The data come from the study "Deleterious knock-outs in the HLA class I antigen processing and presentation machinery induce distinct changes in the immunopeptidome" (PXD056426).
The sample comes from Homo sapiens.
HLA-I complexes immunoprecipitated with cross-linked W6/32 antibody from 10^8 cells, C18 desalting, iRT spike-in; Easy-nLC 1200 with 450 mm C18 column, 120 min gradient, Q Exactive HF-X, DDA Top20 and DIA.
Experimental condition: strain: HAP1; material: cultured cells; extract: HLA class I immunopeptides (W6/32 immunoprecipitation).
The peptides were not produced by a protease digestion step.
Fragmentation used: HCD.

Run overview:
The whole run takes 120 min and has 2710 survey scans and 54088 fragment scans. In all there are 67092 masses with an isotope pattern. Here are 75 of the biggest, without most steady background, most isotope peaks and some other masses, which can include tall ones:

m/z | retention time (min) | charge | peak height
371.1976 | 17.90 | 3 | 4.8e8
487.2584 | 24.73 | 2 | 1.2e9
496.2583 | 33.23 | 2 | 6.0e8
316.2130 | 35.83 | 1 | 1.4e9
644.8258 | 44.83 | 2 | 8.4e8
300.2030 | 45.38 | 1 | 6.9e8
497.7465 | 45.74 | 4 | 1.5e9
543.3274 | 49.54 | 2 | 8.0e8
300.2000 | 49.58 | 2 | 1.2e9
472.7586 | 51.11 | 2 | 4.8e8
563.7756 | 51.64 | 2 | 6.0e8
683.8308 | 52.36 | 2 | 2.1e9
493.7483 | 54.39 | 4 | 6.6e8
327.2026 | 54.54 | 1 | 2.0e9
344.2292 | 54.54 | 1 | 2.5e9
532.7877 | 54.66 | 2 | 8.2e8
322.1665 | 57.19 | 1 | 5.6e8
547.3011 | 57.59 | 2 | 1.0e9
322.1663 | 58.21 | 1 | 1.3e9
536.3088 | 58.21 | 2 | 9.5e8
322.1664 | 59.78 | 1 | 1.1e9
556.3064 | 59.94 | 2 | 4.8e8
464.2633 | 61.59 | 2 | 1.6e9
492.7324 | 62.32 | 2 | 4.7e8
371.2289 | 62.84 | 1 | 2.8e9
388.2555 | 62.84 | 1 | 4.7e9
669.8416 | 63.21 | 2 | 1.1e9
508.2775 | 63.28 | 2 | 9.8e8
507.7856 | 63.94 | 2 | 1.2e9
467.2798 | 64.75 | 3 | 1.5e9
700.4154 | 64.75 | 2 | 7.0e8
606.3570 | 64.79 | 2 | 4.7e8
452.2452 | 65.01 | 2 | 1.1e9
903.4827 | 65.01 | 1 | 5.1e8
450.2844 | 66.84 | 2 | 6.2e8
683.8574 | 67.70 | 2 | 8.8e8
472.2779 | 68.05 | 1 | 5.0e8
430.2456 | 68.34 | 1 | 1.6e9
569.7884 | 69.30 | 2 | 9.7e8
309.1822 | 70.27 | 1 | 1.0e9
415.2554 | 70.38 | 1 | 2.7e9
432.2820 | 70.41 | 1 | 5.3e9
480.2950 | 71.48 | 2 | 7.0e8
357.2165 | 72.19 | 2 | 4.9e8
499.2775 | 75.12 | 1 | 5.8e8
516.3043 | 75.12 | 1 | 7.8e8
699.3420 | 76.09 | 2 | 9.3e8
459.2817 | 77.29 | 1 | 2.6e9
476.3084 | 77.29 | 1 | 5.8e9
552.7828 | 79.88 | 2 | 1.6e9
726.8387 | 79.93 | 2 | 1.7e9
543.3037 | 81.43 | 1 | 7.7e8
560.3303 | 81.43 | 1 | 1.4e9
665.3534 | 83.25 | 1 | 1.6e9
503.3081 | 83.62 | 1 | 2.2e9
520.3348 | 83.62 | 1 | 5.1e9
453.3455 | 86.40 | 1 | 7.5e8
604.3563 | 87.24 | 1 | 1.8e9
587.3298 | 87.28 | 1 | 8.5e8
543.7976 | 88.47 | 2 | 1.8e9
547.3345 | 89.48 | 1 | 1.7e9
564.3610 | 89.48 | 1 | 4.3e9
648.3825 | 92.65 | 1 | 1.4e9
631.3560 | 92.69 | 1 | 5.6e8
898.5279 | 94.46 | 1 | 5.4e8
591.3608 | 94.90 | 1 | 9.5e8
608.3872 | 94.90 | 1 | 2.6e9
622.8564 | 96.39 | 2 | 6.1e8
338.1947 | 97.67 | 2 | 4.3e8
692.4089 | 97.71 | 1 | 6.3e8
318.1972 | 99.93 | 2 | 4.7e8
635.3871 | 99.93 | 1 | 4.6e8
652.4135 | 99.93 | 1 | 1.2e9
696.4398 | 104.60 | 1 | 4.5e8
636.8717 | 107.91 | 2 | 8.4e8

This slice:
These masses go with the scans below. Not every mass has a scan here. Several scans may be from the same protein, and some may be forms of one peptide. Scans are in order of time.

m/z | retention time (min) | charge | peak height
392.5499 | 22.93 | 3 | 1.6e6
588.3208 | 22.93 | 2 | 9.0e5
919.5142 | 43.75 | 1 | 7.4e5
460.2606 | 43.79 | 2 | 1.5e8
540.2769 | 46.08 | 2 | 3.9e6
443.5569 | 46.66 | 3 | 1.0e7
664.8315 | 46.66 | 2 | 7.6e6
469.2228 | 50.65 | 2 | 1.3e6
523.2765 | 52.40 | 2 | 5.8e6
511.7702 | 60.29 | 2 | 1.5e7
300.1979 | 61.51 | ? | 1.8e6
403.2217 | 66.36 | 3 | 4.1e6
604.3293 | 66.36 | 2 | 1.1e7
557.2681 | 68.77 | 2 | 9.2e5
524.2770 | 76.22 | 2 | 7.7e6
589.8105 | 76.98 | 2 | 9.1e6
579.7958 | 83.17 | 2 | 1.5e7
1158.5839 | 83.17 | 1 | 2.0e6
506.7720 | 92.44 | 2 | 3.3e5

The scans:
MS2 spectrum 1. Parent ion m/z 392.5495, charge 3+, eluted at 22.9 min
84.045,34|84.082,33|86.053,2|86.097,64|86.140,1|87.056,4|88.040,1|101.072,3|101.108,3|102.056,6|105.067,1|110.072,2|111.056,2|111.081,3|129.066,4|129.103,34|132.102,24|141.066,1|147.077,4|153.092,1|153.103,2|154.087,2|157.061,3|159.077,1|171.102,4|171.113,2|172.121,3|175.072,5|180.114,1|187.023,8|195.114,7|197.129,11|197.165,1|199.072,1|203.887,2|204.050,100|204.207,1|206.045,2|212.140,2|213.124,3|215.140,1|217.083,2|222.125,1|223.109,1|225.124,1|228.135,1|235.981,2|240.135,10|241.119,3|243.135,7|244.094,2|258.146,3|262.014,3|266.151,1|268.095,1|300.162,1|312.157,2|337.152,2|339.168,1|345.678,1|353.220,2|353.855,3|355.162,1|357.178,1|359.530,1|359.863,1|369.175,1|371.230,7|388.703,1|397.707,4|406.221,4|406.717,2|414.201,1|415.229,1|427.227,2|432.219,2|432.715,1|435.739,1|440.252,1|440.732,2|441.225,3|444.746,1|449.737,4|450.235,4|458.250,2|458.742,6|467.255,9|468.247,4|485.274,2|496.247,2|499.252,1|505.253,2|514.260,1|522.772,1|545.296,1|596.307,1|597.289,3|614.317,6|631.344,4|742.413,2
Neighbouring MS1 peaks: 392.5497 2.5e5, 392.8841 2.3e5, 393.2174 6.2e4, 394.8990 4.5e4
Annotated peaks:
  132.102 y1
  258.146 b2
  371.230 b3
  485.274 b4
  614.317 b5
  742.413 b6
  415.229 b7(2+)
  458.742 b8(2+)
  522.772 b9(2+)
  545.296 y5-NH3
  240.135 b2-H2O
  241.119 b2-NH3
  353.220 b3-H2O
  468.247 b4-NH3
  596.307 b5-H2O
  597.289 b5-NH3
  406.221 b7-H2O(2+)
  406.717 b7-NH3(2+)
  449.737 b8-H2O(2+)
  514.260 b9-NH3(2+)
  101.108 a1
  339.168 int. EIN-H2O
  357.178 int. EIN
  84.045 E-H2O immonium
  84.082 K-NH3 immonium
  86.097 L/I immonium
  87.056 N immonium
  101.072 Q immonium
  102.056 E immonium
  450.235 b8-H2O(2+) M+1
First choice: KEINEKSSQL - 99%
Source protein: Deoxynucleotidyltransferase terminal-interacting protein 2 (DNTTIP2, Q5QJE6)

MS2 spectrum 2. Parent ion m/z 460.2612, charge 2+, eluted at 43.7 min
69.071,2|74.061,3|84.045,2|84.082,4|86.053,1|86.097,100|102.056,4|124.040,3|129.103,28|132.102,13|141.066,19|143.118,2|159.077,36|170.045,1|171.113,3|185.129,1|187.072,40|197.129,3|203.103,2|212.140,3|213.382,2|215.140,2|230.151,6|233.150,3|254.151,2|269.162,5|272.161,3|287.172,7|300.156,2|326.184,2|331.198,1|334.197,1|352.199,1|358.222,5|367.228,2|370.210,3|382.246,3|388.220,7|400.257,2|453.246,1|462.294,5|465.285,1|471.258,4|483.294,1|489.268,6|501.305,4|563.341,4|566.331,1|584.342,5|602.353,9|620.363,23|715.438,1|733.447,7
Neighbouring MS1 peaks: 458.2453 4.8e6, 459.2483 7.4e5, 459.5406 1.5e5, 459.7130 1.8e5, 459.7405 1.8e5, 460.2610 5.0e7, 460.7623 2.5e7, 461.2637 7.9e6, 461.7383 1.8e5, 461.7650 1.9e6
Annotated peaks:
  132.102 y1
  233.150 y2
  334.197 y3
  462.294 y4
  563.341 y5
  620.363 y6
  733.447 y7
  367.228 y7(2+)
  187.072 b2
  300.156 b3
  215.140 y2-H2O
  602.353 y6-H2O
  715.438 y7-H2O
  358.222 y7-H2O(2+)
  159.077 a2
  272.161 a3
  143.118 int. IG-CO
  171.113 int. IG
  203.103 int. TT
  212.140 int. TK-H2O
  230.151 int. TK
  269.162 int. GTK-H2O
  287.172 int. GTK
  331.198 int. TKT
  388.220 int. GTKT
  400.257 int. IGTK
  74.061 T immonium
  84.045 E-H2O immonium
  84.082 K-NH3 immonium
  86.097 L/I immonium
  102.056 E immonium
First choice: GEIGTKTTL - 99%
Source protein: RuvB-like 1 (RUVBL1, Q9Y265)

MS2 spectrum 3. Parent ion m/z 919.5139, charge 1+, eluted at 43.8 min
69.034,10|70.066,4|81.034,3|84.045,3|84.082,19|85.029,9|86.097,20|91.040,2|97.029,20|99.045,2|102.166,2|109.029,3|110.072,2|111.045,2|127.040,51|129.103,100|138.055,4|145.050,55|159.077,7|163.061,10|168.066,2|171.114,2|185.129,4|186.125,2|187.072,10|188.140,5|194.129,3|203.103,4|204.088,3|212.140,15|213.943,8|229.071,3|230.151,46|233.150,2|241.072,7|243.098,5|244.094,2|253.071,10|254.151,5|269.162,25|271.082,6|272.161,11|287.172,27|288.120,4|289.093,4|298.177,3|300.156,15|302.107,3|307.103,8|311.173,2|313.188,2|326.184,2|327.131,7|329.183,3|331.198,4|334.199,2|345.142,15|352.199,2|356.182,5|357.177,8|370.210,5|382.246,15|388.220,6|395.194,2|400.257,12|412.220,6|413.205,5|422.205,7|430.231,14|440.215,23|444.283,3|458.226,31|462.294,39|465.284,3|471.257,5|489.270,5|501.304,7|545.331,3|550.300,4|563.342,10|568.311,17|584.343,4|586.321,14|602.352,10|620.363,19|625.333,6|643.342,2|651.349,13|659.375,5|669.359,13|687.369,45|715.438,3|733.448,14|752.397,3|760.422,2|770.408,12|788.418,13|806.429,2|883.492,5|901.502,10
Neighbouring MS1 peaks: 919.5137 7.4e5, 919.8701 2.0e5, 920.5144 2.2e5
The same neutral mass as scan 2, at another charge and at about the same time. The peaks in common include that scan's b2, b3, y2, y3, y4, y5, y6 and y7.
Annotated peaks:
  233.150 y2
  334.199 y3
  462.294 y4
  563.342 y5
  620.363 y6
  733.448 y7
  187.072 b2
  300.156 b3
  357.177 b4
  458.226 b5
  586.321 b6
  687.369 b7
  788.418 b8
  444.283 y4-H2O
  545.331 y5-H2O
  602.352 y6-H2O
  715.438 y7-H2O
  440.215 b5-H2O
  568.311 b6-H2O
  669.359 b7-H2O
  770.408 b8-H2O
  159.077 a2
  272.161 a3
  329.183 a4
  430.231 a5
  659.375 a7
  760.422 a8
  901.502 prec-H2O
  269.162 int. GTK-H2O
  287.172 int. GTK
  313.188 int. TKT-H2O
  331.198 int. TKT
  388.220 int. GTKT
  400.257 int. IGTK
  84.045 E-H2O immonium
  84.082 K-NH3 immonium
  86.097 L/I immonium
First choice: GEIGTKTTL - 99%
Source protein: RuvB-like 1 (RUVBL1, Q9Y265)

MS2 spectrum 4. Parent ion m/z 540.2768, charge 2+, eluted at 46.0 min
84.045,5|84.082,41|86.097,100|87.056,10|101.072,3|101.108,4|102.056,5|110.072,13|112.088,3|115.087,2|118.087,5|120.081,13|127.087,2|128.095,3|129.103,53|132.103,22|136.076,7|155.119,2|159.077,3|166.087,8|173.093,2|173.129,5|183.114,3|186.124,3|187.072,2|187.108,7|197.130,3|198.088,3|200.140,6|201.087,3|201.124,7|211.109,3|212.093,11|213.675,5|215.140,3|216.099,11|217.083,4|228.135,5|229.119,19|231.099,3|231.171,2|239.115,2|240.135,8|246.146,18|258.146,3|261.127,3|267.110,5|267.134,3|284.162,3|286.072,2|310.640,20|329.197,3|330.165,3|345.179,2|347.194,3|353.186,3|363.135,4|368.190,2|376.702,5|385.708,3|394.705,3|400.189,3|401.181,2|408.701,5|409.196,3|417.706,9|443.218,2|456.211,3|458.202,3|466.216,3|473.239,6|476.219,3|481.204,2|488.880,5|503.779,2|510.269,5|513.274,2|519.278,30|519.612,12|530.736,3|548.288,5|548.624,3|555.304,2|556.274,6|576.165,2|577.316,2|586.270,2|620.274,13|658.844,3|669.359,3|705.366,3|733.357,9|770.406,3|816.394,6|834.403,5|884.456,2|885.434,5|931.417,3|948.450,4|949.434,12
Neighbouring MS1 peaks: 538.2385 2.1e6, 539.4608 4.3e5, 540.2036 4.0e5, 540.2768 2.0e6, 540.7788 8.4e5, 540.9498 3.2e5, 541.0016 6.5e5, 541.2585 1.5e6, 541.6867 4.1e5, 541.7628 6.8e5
Annotated peaks:
  132.103 y1
  246.146 y2
  347.194 y3
  258.146 b2
  345.179 b3
  473.239 b4
  620.274 b5
  310.640 b5(2+)
  733.357 b6
  834.403 b7
  417.706 b7(2+)
  948.450 b8
  228.135 y2-H2O
  229.119 y2-NH3
  330.165 y3-NH3
  240.135 b2-H2O
  456.211 b4-NH3
  556.274 b5-CH4SO
  669.359 b6-CH4SO
  770.406 b7-CH4SO
  816.394 b7-H2O
  408.701 b7-H2O(2+)
  409.196 b7-NH3(2+)
  884.456 b8-CH4SO
  931.417 b8-NH3
  466.216 b8-NH3(2+)
  101.108 a1
  705.366 a6
  363.135 int. SQM[Oxidation]
  476.219 int. SQM[Oxidation]L
  84.045 E-H2O immonium
  84.082 K-NH3 immonium
  86.097 L/I immonium
  87.056 N immonium
  101.072 Q immonium
  102.056 E immonium
First choice: KESQM[Oxidation]LTNL - 99%
Source protein: Centromere protein U (CENPU, Q71F23)

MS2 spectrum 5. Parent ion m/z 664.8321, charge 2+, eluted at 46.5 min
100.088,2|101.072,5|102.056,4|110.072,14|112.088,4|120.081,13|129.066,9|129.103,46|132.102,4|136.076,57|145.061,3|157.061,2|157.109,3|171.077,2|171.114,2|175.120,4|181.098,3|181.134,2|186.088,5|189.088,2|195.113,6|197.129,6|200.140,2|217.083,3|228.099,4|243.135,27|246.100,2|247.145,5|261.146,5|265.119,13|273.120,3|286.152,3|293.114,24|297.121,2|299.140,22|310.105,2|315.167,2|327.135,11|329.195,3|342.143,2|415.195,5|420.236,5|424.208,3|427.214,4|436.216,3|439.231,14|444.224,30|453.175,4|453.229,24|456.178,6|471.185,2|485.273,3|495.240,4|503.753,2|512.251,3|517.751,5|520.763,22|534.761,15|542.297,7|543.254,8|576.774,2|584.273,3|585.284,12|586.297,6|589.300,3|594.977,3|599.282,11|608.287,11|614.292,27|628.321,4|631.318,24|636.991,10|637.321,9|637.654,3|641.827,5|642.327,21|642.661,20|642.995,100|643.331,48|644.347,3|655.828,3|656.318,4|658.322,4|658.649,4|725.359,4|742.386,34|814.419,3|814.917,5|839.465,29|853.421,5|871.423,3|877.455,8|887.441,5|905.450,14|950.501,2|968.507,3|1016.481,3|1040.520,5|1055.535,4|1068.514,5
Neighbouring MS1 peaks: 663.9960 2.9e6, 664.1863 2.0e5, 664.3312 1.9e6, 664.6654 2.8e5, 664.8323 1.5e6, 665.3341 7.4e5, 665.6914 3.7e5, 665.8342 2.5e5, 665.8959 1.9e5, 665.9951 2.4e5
Annotated peaks:
  132.102 y1
  261.146 y2
  424.208 y3
  286.152 b2
  415.195 b3
  543.254 b4
  614.292 b5
  742.386 b6
  905.450 b7
  453.229 b7(2+)
  1068.514 b8
  534.761 b8(2+)
  599.282 b9(2+)
  243.135 y2-H2O
  725.359 b6-NH3
  887.441 b7-H2O
  444.224 b7-H2O(2+)
  586.297 a5
  877.455 a7
  1040.520 a8
  655.828 prec-H2O(2+)
  656.318 prec-NH3(2+)
  456.178 int. YYE
  584.273 int. KYYE
  101.072 Q immonium
  102.056 E immonium
  112.088 R-NH3 immonium
  136.076 Y immonium
First choice: REEQAKYYEL - 99%
Source protein: Transcription factor 7-like 1 (TCF7L1, Q9HCS4) (or a close relative)

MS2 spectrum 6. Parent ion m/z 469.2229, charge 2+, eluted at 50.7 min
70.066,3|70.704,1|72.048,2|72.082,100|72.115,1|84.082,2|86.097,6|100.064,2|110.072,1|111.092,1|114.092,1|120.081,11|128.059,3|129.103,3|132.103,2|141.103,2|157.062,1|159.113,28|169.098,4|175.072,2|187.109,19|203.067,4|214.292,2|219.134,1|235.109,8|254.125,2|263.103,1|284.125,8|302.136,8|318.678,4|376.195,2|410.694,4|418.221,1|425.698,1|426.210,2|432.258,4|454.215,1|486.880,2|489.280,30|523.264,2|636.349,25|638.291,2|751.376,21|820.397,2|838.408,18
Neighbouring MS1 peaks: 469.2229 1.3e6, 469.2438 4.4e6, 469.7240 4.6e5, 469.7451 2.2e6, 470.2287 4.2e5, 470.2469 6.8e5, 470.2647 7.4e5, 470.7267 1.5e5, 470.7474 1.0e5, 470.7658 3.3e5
Annotated peaks: none made
First choice: unassigned
A peptide near this m/z would explain some peaks: VSDFGGRSL, charge 2, m/z 469.24; its peaks: y1 132.103, b2 187.109, y2 219.134, b3 302.136, y4 432.258, y5 489.280, y6 636.349, y7 751.376, y8 838.408

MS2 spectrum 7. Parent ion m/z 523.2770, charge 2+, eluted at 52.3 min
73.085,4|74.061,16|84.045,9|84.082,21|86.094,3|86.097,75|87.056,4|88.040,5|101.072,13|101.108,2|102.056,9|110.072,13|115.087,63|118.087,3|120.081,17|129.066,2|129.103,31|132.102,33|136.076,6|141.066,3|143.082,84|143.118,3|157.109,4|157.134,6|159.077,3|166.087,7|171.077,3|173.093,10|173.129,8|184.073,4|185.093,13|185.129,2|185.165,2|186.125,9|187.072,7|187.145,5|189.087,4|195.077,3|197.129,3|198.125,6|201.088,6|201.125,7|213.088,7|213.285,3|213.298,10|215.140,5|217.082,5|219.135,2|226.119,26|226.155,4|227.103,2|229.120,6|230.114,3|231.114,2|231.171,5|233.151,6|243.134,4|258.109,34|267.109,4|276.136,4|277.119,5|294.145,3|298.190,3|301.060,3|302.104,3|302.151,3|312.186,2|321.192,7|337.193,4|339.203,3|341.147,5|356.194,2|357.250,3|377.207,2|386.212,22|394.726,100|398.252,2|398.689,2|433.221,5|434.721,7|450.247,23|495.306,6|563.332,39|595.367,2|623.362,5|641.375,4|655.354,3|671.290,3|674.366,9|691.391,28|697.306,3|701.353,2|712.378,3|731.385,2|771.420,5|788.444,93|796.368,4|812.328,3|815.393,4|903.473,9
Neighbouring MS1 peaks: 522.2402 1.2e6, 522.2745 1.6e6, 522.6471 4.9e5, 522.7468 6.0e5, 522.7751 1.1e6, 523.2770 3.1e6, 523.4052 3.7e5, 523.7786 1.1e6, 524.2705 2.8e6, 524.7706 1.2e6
Annotated peaks:
  166.087 y1
  294.145 y2
  450.247 y3
  563.332 y4
  691.391 y5
  788.444 y6
  394.726 y6(2+)
  903.473 y7
  143.082 b2
  258.109 b3
  276.136 y2-H2O
  277.119 y2-NH3
  433.221 y3-NH3
  674.366 y5-NH3
  771.420 y6-NH3
  386.212 y6-NH3(2+)
  115.087 a2
  230.114 a3
  159.077 int. AD-CO
  185.093 int. DP-CO
  187.072 int. AD
  198.125 int. PQ-CO
  213.088 int. DP
  226.119 int. PQ
  339.203 int. PQI
  341.147 int. DPQ
  398.252 int. QIR
  495.306 int. PQIR
  623.362 int. PQIRQ
  84.045 Q-NH3 immonium
  86.097 L/I immonium
  88.040 D immonium
  101.072 Q immonium
  120.081 F immonium
First choice: AADPQIRQF - 99%
Source protein: Importin-4 (IPO4, Q8TEX9)

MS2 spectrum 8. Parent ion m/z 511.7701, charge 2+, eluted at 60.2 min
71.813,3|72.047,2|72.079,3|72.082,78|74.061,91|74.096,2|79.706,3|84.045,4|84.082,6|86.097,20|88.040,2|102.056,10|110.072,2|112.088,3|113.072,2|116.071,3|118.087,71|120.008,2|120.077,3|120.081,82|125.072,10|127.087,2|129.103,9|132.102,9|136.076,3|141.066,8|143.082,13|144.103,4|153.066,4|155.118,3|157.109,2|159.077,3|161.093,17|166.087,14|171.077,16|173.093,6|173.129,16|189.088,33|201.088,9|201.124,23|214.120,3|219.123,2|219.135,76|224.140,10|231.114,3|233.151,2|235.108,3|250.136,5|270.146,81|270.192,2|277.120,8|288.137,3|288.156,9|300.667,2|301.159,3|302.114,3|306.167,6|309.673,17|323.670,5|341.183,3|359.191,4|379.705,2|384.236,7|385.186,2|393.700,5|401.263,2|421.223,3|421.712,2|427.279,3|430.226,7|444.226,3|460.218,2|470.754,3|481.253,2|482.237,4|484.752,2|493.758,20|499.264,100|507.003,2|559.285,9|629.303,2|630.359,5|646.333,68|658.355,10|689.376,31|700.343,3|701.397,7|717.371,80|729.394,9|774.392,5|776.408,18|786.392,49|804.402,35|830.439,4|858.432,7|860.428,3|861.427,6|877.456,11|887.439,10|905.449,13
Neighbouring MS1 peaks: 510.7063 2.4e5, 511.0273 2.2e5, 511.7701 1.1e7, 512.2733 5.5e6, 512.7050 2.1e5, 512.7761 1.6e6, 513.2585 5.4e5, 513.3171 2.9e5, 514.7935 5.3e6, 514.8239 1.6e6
Annotated peaks:
  118.087 y1
  219.135 y2
  306.167 y3
  270.192 b2
  384.236 b3
  499.264 b4
  250.136 b4(2+)
  646.333 b5
  323.670 b5(2+)
  717.371 b6
  359.191 b6(2+)
  804.402 b7
  905.449 b8
  201.124 y2-H2O
  288.156 y3-H2O
  481.253 b4-H2O
  482.237 b4-NH3
  629.303 b5-NH3
  700.343 b6-NH3
  786.392 b7-H2O
  393.700 b7-H2O(2+)
  887.439 b8-H2O
  444.226 b8-H2O(2+)
  689.376 a6
  776.408 a7
  877.456 a8
  141.066 int. AS-H2O
  159.077 int. AS
  161.093 int. ST-CO
  171.077 int. ST-H2O
  189.088 int. ST
  72.082 V immonium
  74.061 T immonium
  86.097 L/I immonium
  88.040 D immonium
  112.088 R-NH3 immonium
  120.081 F immonium
First choice: RLNDFASTV - 99%
Source protein: Cytochrome c oxidase subunit 5A, mitochondrial (COX5A, P20674)

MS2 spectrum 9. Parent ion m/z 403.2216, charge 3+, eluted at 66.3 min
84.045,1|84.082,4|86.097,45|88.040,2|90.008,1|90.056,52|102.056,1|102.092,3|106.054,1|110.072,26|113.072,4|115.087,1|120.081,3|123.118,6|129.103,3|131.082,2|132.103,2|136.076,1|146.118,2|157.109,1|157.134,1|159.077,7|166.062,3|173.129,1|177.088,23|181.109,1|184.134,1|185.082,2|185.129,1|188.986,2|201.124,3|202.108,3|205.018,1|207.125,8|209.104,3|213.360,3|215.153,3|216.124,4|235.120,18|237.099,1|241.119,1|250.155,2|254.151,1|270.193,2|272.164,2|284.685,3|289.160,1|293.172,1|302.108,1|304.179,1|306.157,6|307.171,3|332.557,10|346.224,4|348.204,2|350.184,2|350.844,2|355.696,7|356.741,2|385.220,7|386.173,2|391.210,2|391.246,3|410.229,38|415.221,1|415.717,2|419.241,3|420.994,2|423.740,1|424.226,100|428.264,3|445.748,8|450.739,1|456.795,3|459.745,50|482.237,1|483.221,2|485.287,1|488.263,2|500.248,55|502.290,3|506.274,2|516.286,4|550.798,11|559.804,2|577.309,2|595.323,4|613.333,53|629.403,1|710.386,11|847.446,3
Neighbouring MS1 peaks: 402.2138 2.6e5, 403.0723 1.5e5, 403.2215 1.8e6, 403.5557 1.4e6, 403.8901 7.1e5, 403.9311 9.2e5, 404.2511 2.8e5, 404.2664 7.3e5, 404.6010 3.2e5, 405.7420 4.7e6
Annotated peaks:
  90.056 y1
  177.088 y2
  595.323 y6
  270.193 b2
  385.220 b3
  500.248 b4
  613.333 b5
  307.171 b5(2+)
  710.386 b6
  355.696 b6(2+)
  847.446 b7
  424.226 b7(2+)
  459.745 b8(2+)
  516.286 b9(2+)
  559.804 b10(2+)
  159.077 y2-H2O
  272.164 y3-H2O
  577.309 y6-H2O
  289.160 y6-H2O(2+)
  482.237 b4-H2O
  483.221 b4-NH3
  415.221 b7-H2O(2+)
  415.717 b7-NH3(2+)
  450.739 b8-H2O(2+)
  550.798 b10-H2O(2+)
  157.134 int. AL-CO
  173.129 int. LS-CO
  181.109 int. HA-CO
  185.129 int. AL
  201.124 int. LS
  207.125 int. PH-CO
  209.104 int. HA
  235.120 int. PH
  306.157 int. PHA
  348.204 int. LPH
  419.241 int. LPHA
  506.274 int. PHALS
  86.097 L/I immonium
  88.040 D immonium
  110.072 H immonium
First choice: RLDDLPHALSA - 99%
Source protein: Hemoglobin subunit theta-1 (HBQ1, P09105) (or a close relative)

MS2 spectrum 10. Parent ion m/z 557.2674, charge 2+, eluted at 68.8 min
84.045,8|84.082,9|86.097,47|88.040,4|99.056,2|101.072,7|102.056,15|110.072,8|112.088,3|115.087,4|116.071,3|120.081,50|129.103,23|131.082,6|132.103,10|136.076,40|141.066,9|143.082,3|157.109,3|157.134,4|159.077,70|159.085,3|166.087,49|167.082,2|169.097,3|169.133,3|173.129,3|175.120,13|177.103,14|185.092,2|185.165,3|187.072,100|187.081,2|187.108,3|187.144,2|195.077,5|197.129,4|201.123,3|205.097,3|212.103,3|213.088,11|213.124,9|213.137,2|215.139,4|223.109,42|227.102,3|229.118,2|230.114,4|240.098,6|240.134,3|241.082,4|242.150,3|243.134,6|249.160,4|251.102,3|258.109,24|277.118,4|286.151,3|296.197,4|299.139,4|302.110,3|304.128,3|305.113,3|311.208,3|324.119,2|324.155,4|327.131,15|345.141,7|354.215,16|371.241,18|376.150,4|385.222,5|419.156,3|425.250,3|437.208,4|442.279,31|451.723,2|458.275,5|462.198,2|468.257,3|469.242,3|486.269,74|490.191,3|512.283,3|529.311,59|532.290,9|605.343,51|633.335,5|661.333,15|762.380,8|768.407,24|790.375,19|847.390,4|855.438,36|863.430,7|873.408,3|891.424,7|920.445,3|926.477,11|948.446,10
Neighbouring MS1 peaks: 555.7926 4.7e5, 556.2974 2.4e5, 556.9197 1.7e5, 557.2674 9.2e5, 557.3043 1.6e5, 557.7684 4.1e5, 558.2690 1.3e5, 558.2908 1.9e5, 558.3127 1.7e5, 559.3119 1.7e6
Annotated peaks:
  166.087 y1
  223.109 y2
  324.155 y3
  286.151 b2
  385.222 b3
  532.290 b4
  661.333 b5
  790.375 b6
  891.424 b7
  948.446 b8
  205.097 y2-H2O
  873.408 b7-H2O
  437.208 b7-H2O(2+)
  633.335 a5
  762.380 a6
  863.430 a7
  920.445 a8
  84.045 E-H2O immonium
  102.056 E immonium
  112.088 R-NH3 immonium
  120.081 F immonium
First choice: REVFEETGF - 99%
Source protein: m7GpppN-mRNA hydrolase (DCP2, Q8IU60)

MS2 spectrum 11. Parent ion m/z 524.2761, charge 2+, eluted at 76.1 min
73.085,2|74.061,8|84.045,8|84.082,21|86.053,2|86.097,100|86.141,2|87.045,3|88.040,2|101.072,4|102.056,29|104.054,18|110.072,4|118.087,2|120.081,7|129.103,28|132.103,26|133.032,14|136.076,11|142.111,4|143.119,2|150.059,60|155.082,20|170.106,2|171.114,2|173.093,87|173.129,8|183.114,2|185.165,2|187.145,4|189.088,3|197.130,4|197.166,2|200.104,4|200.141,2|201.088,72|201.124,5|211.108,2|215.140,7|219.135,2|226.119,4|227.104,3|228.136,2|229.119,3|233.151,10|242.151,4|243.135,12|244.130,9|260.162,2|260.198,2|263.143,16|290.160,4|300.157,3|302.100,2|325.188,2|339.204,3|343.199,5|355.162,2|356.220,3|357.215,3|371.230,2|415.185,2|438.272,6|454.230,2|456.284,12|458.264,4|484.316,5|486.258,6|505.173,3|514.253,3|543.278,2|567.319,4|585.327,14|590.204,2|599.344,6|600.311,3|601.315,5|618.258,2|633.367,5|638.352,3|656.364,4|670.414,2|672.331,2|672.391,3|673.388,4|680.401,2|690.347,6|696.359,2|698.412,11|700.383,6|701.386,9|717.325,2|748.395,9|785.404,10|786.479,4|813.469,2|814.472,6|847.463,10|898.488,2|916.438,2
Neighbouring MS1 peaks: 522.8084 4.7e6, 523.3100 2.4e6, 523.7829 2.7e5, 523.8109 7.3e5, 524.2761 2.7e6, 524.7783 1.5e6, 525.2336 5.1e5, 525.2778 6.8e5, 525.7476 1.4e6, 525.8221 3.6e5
Annotated peaks:
  150.059 y1
  263.143 y2
  633.367 y5
  748.395 y6
  847.463 y7
  201.088 b2
  300.157 b3
  415.185 b4
  543.278 b5
  656.364 b6
  785.404 b7
  898.488 b8
  638.352 b6-H2O
  173.093 a2
  201.124 int. EV-CO
  211.108 int. EV-H2O
  215.140 int. LE-CO
  229.119 int. EV
  243.135 int. LE
  244.130 int. DK
  343.199 int. VDK
  356.220 int. LEL
  357.215 int. DKL
  371.230 int. KLE
  456.284 int. VDKL
  484.316 int. KLEL
  486.258 int. DKLE
  84.045 E-H2O immonium
  84.082 K-NH3 immonium
  86.097 L/I immonium
  88.040 D immonium
  102.056 E immonium
  104.054 M immonium
First choice: AEVDKLELM - 99%
Source protein: Spindle and kinetochore-associated protein 2 (SKA2, Q8WVK7)

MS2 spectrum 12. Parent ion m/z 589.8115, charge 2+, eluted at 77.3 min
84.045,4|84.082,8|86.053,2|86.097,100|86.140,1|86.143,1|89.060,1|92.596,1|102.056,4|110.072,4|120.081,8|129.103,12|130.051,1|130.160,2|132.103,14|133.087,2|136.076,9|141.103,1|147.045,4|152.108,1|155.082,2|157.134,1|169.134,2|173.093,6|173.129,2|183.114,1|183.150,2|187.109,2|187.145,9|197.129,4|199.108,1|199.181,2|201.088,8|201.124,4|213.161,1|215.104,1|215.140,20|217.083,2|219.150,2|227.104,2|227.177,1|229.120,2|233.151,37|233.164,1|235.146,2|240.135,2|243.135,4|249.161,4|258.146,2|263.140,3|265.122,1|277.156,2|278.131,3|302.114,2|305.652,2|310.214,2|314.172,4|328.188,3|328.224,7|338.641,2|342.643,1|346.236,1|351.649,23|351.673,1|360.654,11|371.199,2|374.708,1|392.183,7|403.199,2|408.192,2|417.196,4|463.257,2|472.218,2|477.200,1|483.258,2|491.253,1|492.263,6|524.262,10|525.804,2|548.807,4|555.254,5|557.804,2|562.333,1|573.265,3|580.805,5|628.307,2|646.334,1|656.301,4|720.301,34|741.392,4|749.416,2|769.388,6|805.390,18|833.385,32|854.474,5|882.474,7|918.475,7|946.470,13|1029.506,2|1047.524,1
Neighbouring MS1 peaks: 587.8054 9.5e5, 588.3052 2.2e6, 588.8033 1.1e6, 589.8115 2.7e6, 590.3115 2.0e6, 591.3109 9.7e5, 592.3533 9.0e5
Annotated peaks:
  132.103 y1
  233.151 y2
  346.236 y3
  472.218 b4
  573.265 b5
  720.301 b6
  360.654 b6(2+)
  833.385 b7
  417.196 b7(2+)
  946.470 b8
  1047.524 b9
  524.262 b9(2+)
  215.140 y2-H2O
  328.224 y3-H2O
  555.254 b5-H2O
  278.131 b5-H2O(2+)
  656.301 b6-CH4SO
  351.649 b6-H2O(2+)
  769.388 b7-CH4SO
  408.192 b7-H2O(2+)
  882.474 b8-CH4SO
  1029.506 b9-H2O
  805.390 a7
  918.475 a8
  580.805 prec-H2O(2+)
  199.181 int. IL-CO
  227.177 int. IL
  84.045 E-H2O immonium
  86.097 L/I immonium
  102.056 E immonium
First choice: REGETM[Oxidation]ILTL - 99%
Source protein: U4/U6.U5 tri-snRNP-associated protein 1 (SART1, O43290)

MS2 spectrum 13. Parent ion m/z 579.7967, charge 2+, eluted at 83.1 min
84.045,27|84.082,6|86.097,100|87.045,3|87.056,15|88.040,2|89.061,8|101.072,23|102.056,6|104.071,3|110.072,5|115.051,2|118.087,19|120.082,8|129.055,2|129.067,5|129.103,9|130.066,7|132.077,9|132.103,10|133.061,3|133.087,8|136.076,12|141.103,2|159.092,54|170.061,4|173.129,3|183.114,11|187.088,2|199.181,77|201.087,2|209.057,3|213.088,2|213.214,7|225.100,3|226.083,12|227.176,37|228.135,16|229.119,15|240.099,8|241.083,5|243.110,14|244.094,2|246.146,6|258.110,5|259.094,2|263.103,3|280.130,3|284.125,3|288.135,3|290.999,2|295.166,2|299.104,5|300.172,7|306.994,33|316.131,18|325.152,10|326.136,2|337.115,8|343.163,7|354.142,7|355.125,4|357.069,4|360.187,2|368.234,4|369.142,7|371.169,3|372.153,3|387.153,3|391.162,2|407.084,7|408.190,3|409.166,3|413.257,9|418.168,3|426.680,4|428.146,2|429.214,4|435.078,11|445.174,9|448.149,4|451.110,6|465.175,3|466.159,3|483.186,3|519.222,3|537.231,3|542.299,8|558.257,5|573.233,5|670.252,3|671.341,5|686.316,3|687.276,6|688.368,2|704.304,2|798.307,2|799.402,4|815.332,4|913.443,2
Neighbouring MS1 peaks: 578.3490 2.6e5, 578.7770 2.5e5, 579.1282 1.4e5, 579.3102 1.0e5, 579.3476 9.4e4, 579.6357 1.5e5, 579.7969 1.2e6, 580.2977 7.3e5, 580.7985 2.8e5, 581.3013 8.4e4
Annotated peaks:
  118.087 y1
  246.146 y2
  360.187 y3
  227.176 b2
  413.257 b3
  542.299 b4
  671.341 b5
  799.402 b6
  913.443 b7
  228.135 y2-H2O
  229.119 y2-NH3
  343.163 y3-NH3
  199.181 a2
  240.099 int. EQ-H2O
  241.083 int. EE-H2O
  243.110 int. QN
  258.110 int. EQ
  259.094 int. EE
  288.135 int. WE-CO
  300.172 int. LW
  316.131 int. WE
  354.142 int. EQN-H2O
  369.142 int. EEQ-H2O
  371.169 int. QNQ
  372.153 int. EQN
  387.153 int. EEQ
  429.214 int. LWE
  445.174 int. WEE
  558.257 int. LWEE
  573.233 int. WEEQ
  84.045 E-H2O immonium
  86.097 L/I immonium
  87.056 N immonium
  101.072 Q immonium
  102.056 E immonium
  159.092 W immonium
First choice: ILWEEQNQV - 99%
Source protein: Mitogen-activated protein kinase kinase kinase 15 (MAP3K15, Q6ZN16)

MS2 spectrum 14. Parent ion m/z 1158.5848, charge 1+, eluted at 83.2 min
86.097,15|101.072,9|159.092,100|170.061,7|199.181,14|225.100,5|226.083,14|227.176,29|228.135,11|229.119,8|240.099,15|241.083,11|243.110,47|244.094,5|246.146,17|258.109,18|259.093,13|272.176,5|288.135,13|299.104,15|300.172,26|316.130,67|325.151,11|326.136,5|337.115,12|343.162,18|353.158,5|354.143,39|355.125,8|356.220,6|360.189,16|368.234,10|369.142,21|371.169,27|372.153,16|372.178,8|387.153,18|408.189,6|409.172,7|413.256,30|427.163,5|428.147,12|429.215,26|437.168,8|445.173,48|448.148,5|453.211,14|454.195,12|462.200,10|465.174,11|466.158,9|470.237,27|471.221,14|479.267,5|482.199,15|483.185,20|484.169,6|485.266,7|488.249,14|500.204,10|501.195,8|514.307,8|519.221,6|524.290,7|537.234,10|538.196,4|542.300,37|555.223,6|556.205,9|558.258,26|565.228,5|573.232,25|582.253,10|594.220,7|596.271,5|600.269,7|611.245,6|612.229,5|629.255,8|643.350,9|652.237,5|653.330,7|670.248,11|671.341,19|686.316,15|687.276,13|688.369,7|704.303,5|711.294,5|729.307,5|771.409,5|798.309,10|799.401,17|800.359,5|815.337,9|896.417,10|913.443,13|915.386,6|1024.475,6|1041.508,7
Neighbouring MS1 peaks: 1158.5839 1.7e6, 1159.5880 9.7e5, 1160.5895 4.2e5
The same neutral mass as scan 13, at another charge and at about the same time. Shared peaks include that scan's b2, b3, b4, b5, b6, b7, y2 and y3.
Annotated peaks:
  246.146 y2
  360.189 y3
  488.249 y4
  227.176 b2
  413.256 b3
  542.300 b4
  671.341 b5
  799.401 b6
  913.443 b7
  1041.508 b8
  228.135 y2-H2O
  470.237 y4-H2O
  471.221 y4-NH3
  600.269 y5-NH3
  729.307 y6-NH3
  915.386 y7-NH3
  524.290 b4-H2O
  653.330 b5-H2O
  896.417 b7-NH3
  1024.475 b8-NH3
  199.181 a2
  514.307 a4
  643.350 a5
  771.409 a6
  354.143 int. EQN-H2O
  369.142 int. EEQ-H2O
  371.169 int. QNQ
  372.153 int. EQN
  387.153 int. EEQ
  427.163 int. WEE-H2O
  429.215 int. LWE
  445.173 int. WEE
  501.195 int. EEQN
  558.258 int. LWEE
  573.232 int. WEEQ
  86.097 L/I immonium
  101.072 Q immonium
  159.092 W immonium
First choice: ILWEEQNQV - 99%
Source protein: Mitogen-activated protein kinase kinase kinase 15 (MAP3K15, Q6ZN16)

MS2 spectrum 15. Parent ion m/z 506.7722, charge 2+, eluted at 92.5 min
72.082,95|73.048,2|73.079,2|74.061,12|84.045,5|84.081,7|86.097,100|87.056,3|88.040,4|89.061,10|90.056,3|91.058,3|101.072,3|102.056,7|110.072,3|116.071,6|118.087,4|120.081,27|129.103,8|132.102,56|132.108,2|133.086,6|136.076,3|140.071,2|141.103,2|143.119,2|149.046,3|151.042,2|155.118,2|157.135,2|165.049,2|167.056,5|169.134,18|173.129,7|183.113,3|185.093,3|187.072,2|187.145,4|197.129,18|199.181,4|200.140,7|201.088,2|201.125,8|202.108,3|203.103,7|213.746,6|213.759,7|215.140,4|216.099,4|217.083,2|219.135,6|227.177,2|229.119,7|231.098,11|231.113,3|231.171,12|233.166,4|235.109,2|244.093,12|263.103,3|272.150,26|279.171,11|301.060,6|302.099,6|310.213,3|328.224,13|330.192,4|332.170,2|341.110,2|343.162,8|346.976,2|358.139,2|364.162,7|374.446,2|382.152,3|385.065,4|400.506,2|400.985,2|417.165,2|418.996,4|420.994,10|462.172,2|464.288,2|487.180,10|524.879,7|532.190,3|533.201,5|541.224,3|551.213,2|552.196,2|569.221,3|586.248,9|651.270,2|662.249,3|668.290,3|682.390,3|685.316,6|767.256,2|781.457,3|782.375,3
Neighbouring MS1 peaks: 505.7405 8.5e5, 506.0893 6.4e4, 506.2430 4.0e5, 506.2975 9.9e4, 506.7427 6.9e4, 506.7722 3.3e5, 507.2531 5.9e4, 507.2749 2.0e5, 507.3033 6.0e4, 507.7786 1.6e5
Annotated peaks:
  132.102 y1
  231.171 y2
  328.224 y3
  244.093 b2
  358.139 b3
  487.180 b4
  586.248 b5
  685.316 b6
  782.375 b7
  310.213 y3-H2O
  341.110 b3-NH3
  569.221 b5-NH3
  668.290 b6-NH3
  87.056 a1
  216.099 a2
  169.134 int. VP-CO
  197.129 int. VP
  201.125 int. EV-CO
  229.119 int. EV
  343.162 int. NEV
  72.082 V immonium
  84.045 E-H2O immonium
  86.097 L/I immonium
  102.056 E immonium
First choice: NENEVVPVL - 99%
Source protein: Protein PRRC2C (PRRC2C, Q9Y520)

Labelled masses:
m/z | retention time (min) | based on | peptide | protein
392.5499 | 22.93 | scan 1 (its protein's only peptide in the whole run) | KEINEKSSQL | DNTTIP2 (rests on one peptide)
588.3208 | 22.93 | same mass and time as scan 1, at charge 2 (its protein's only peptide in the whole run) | KEINEKSSQL | DNTTIP2 (rests on one peptide)
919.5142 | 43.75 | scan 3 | GEIGTKTTL | RUVBL1
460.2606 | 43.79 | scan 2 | GEIGTKTTL | RUVBL1
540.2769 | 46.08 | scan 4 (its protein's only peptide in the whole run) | KESQM[Oxidation]LTNL | CENPU (rests on one peptide)
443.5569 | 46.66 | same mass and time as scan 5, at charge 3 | REEQAKYYEL | TCF7L1 (or a close relative)
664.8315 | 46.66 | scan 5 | REEQAKYYEL | TCF7L1 (or a close relative)
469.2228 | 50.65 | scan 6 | no label | -
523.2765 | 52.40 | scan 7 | AADPQIRQF | IPO4
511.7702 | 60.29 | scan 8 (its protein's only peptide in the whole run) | RLNDFASTV | COX5A (rests on one peptide)
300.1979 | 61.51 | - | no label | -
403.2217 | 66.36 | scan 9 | RLDDLPHALSA | HBQ1 (or a close relative)
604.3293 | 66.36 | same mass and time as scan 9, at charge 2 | RLDDLPHALSA | HBQ1 (or a close relative)
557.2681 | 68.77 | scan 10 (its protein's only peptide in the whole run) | REVFEETGF | DCP2 (rests on one peptide)
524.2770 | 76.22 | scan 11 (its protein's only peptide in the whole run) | AEVDKLELM | SKA2 (rests on one peptide)
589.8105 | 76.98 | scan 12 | REGETM[Oxidation]ILTL | SART1
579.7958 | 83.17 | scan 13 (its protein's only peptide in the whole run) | ILWEEQNQV | MAP3K15 (rests on one peptide)
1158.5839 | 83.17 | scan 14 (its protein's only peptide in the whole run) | ILWEEQNQV | MAP3K15 (rests on one peptide)
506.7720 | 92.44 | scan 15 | NENEVVPVL | PRRC2C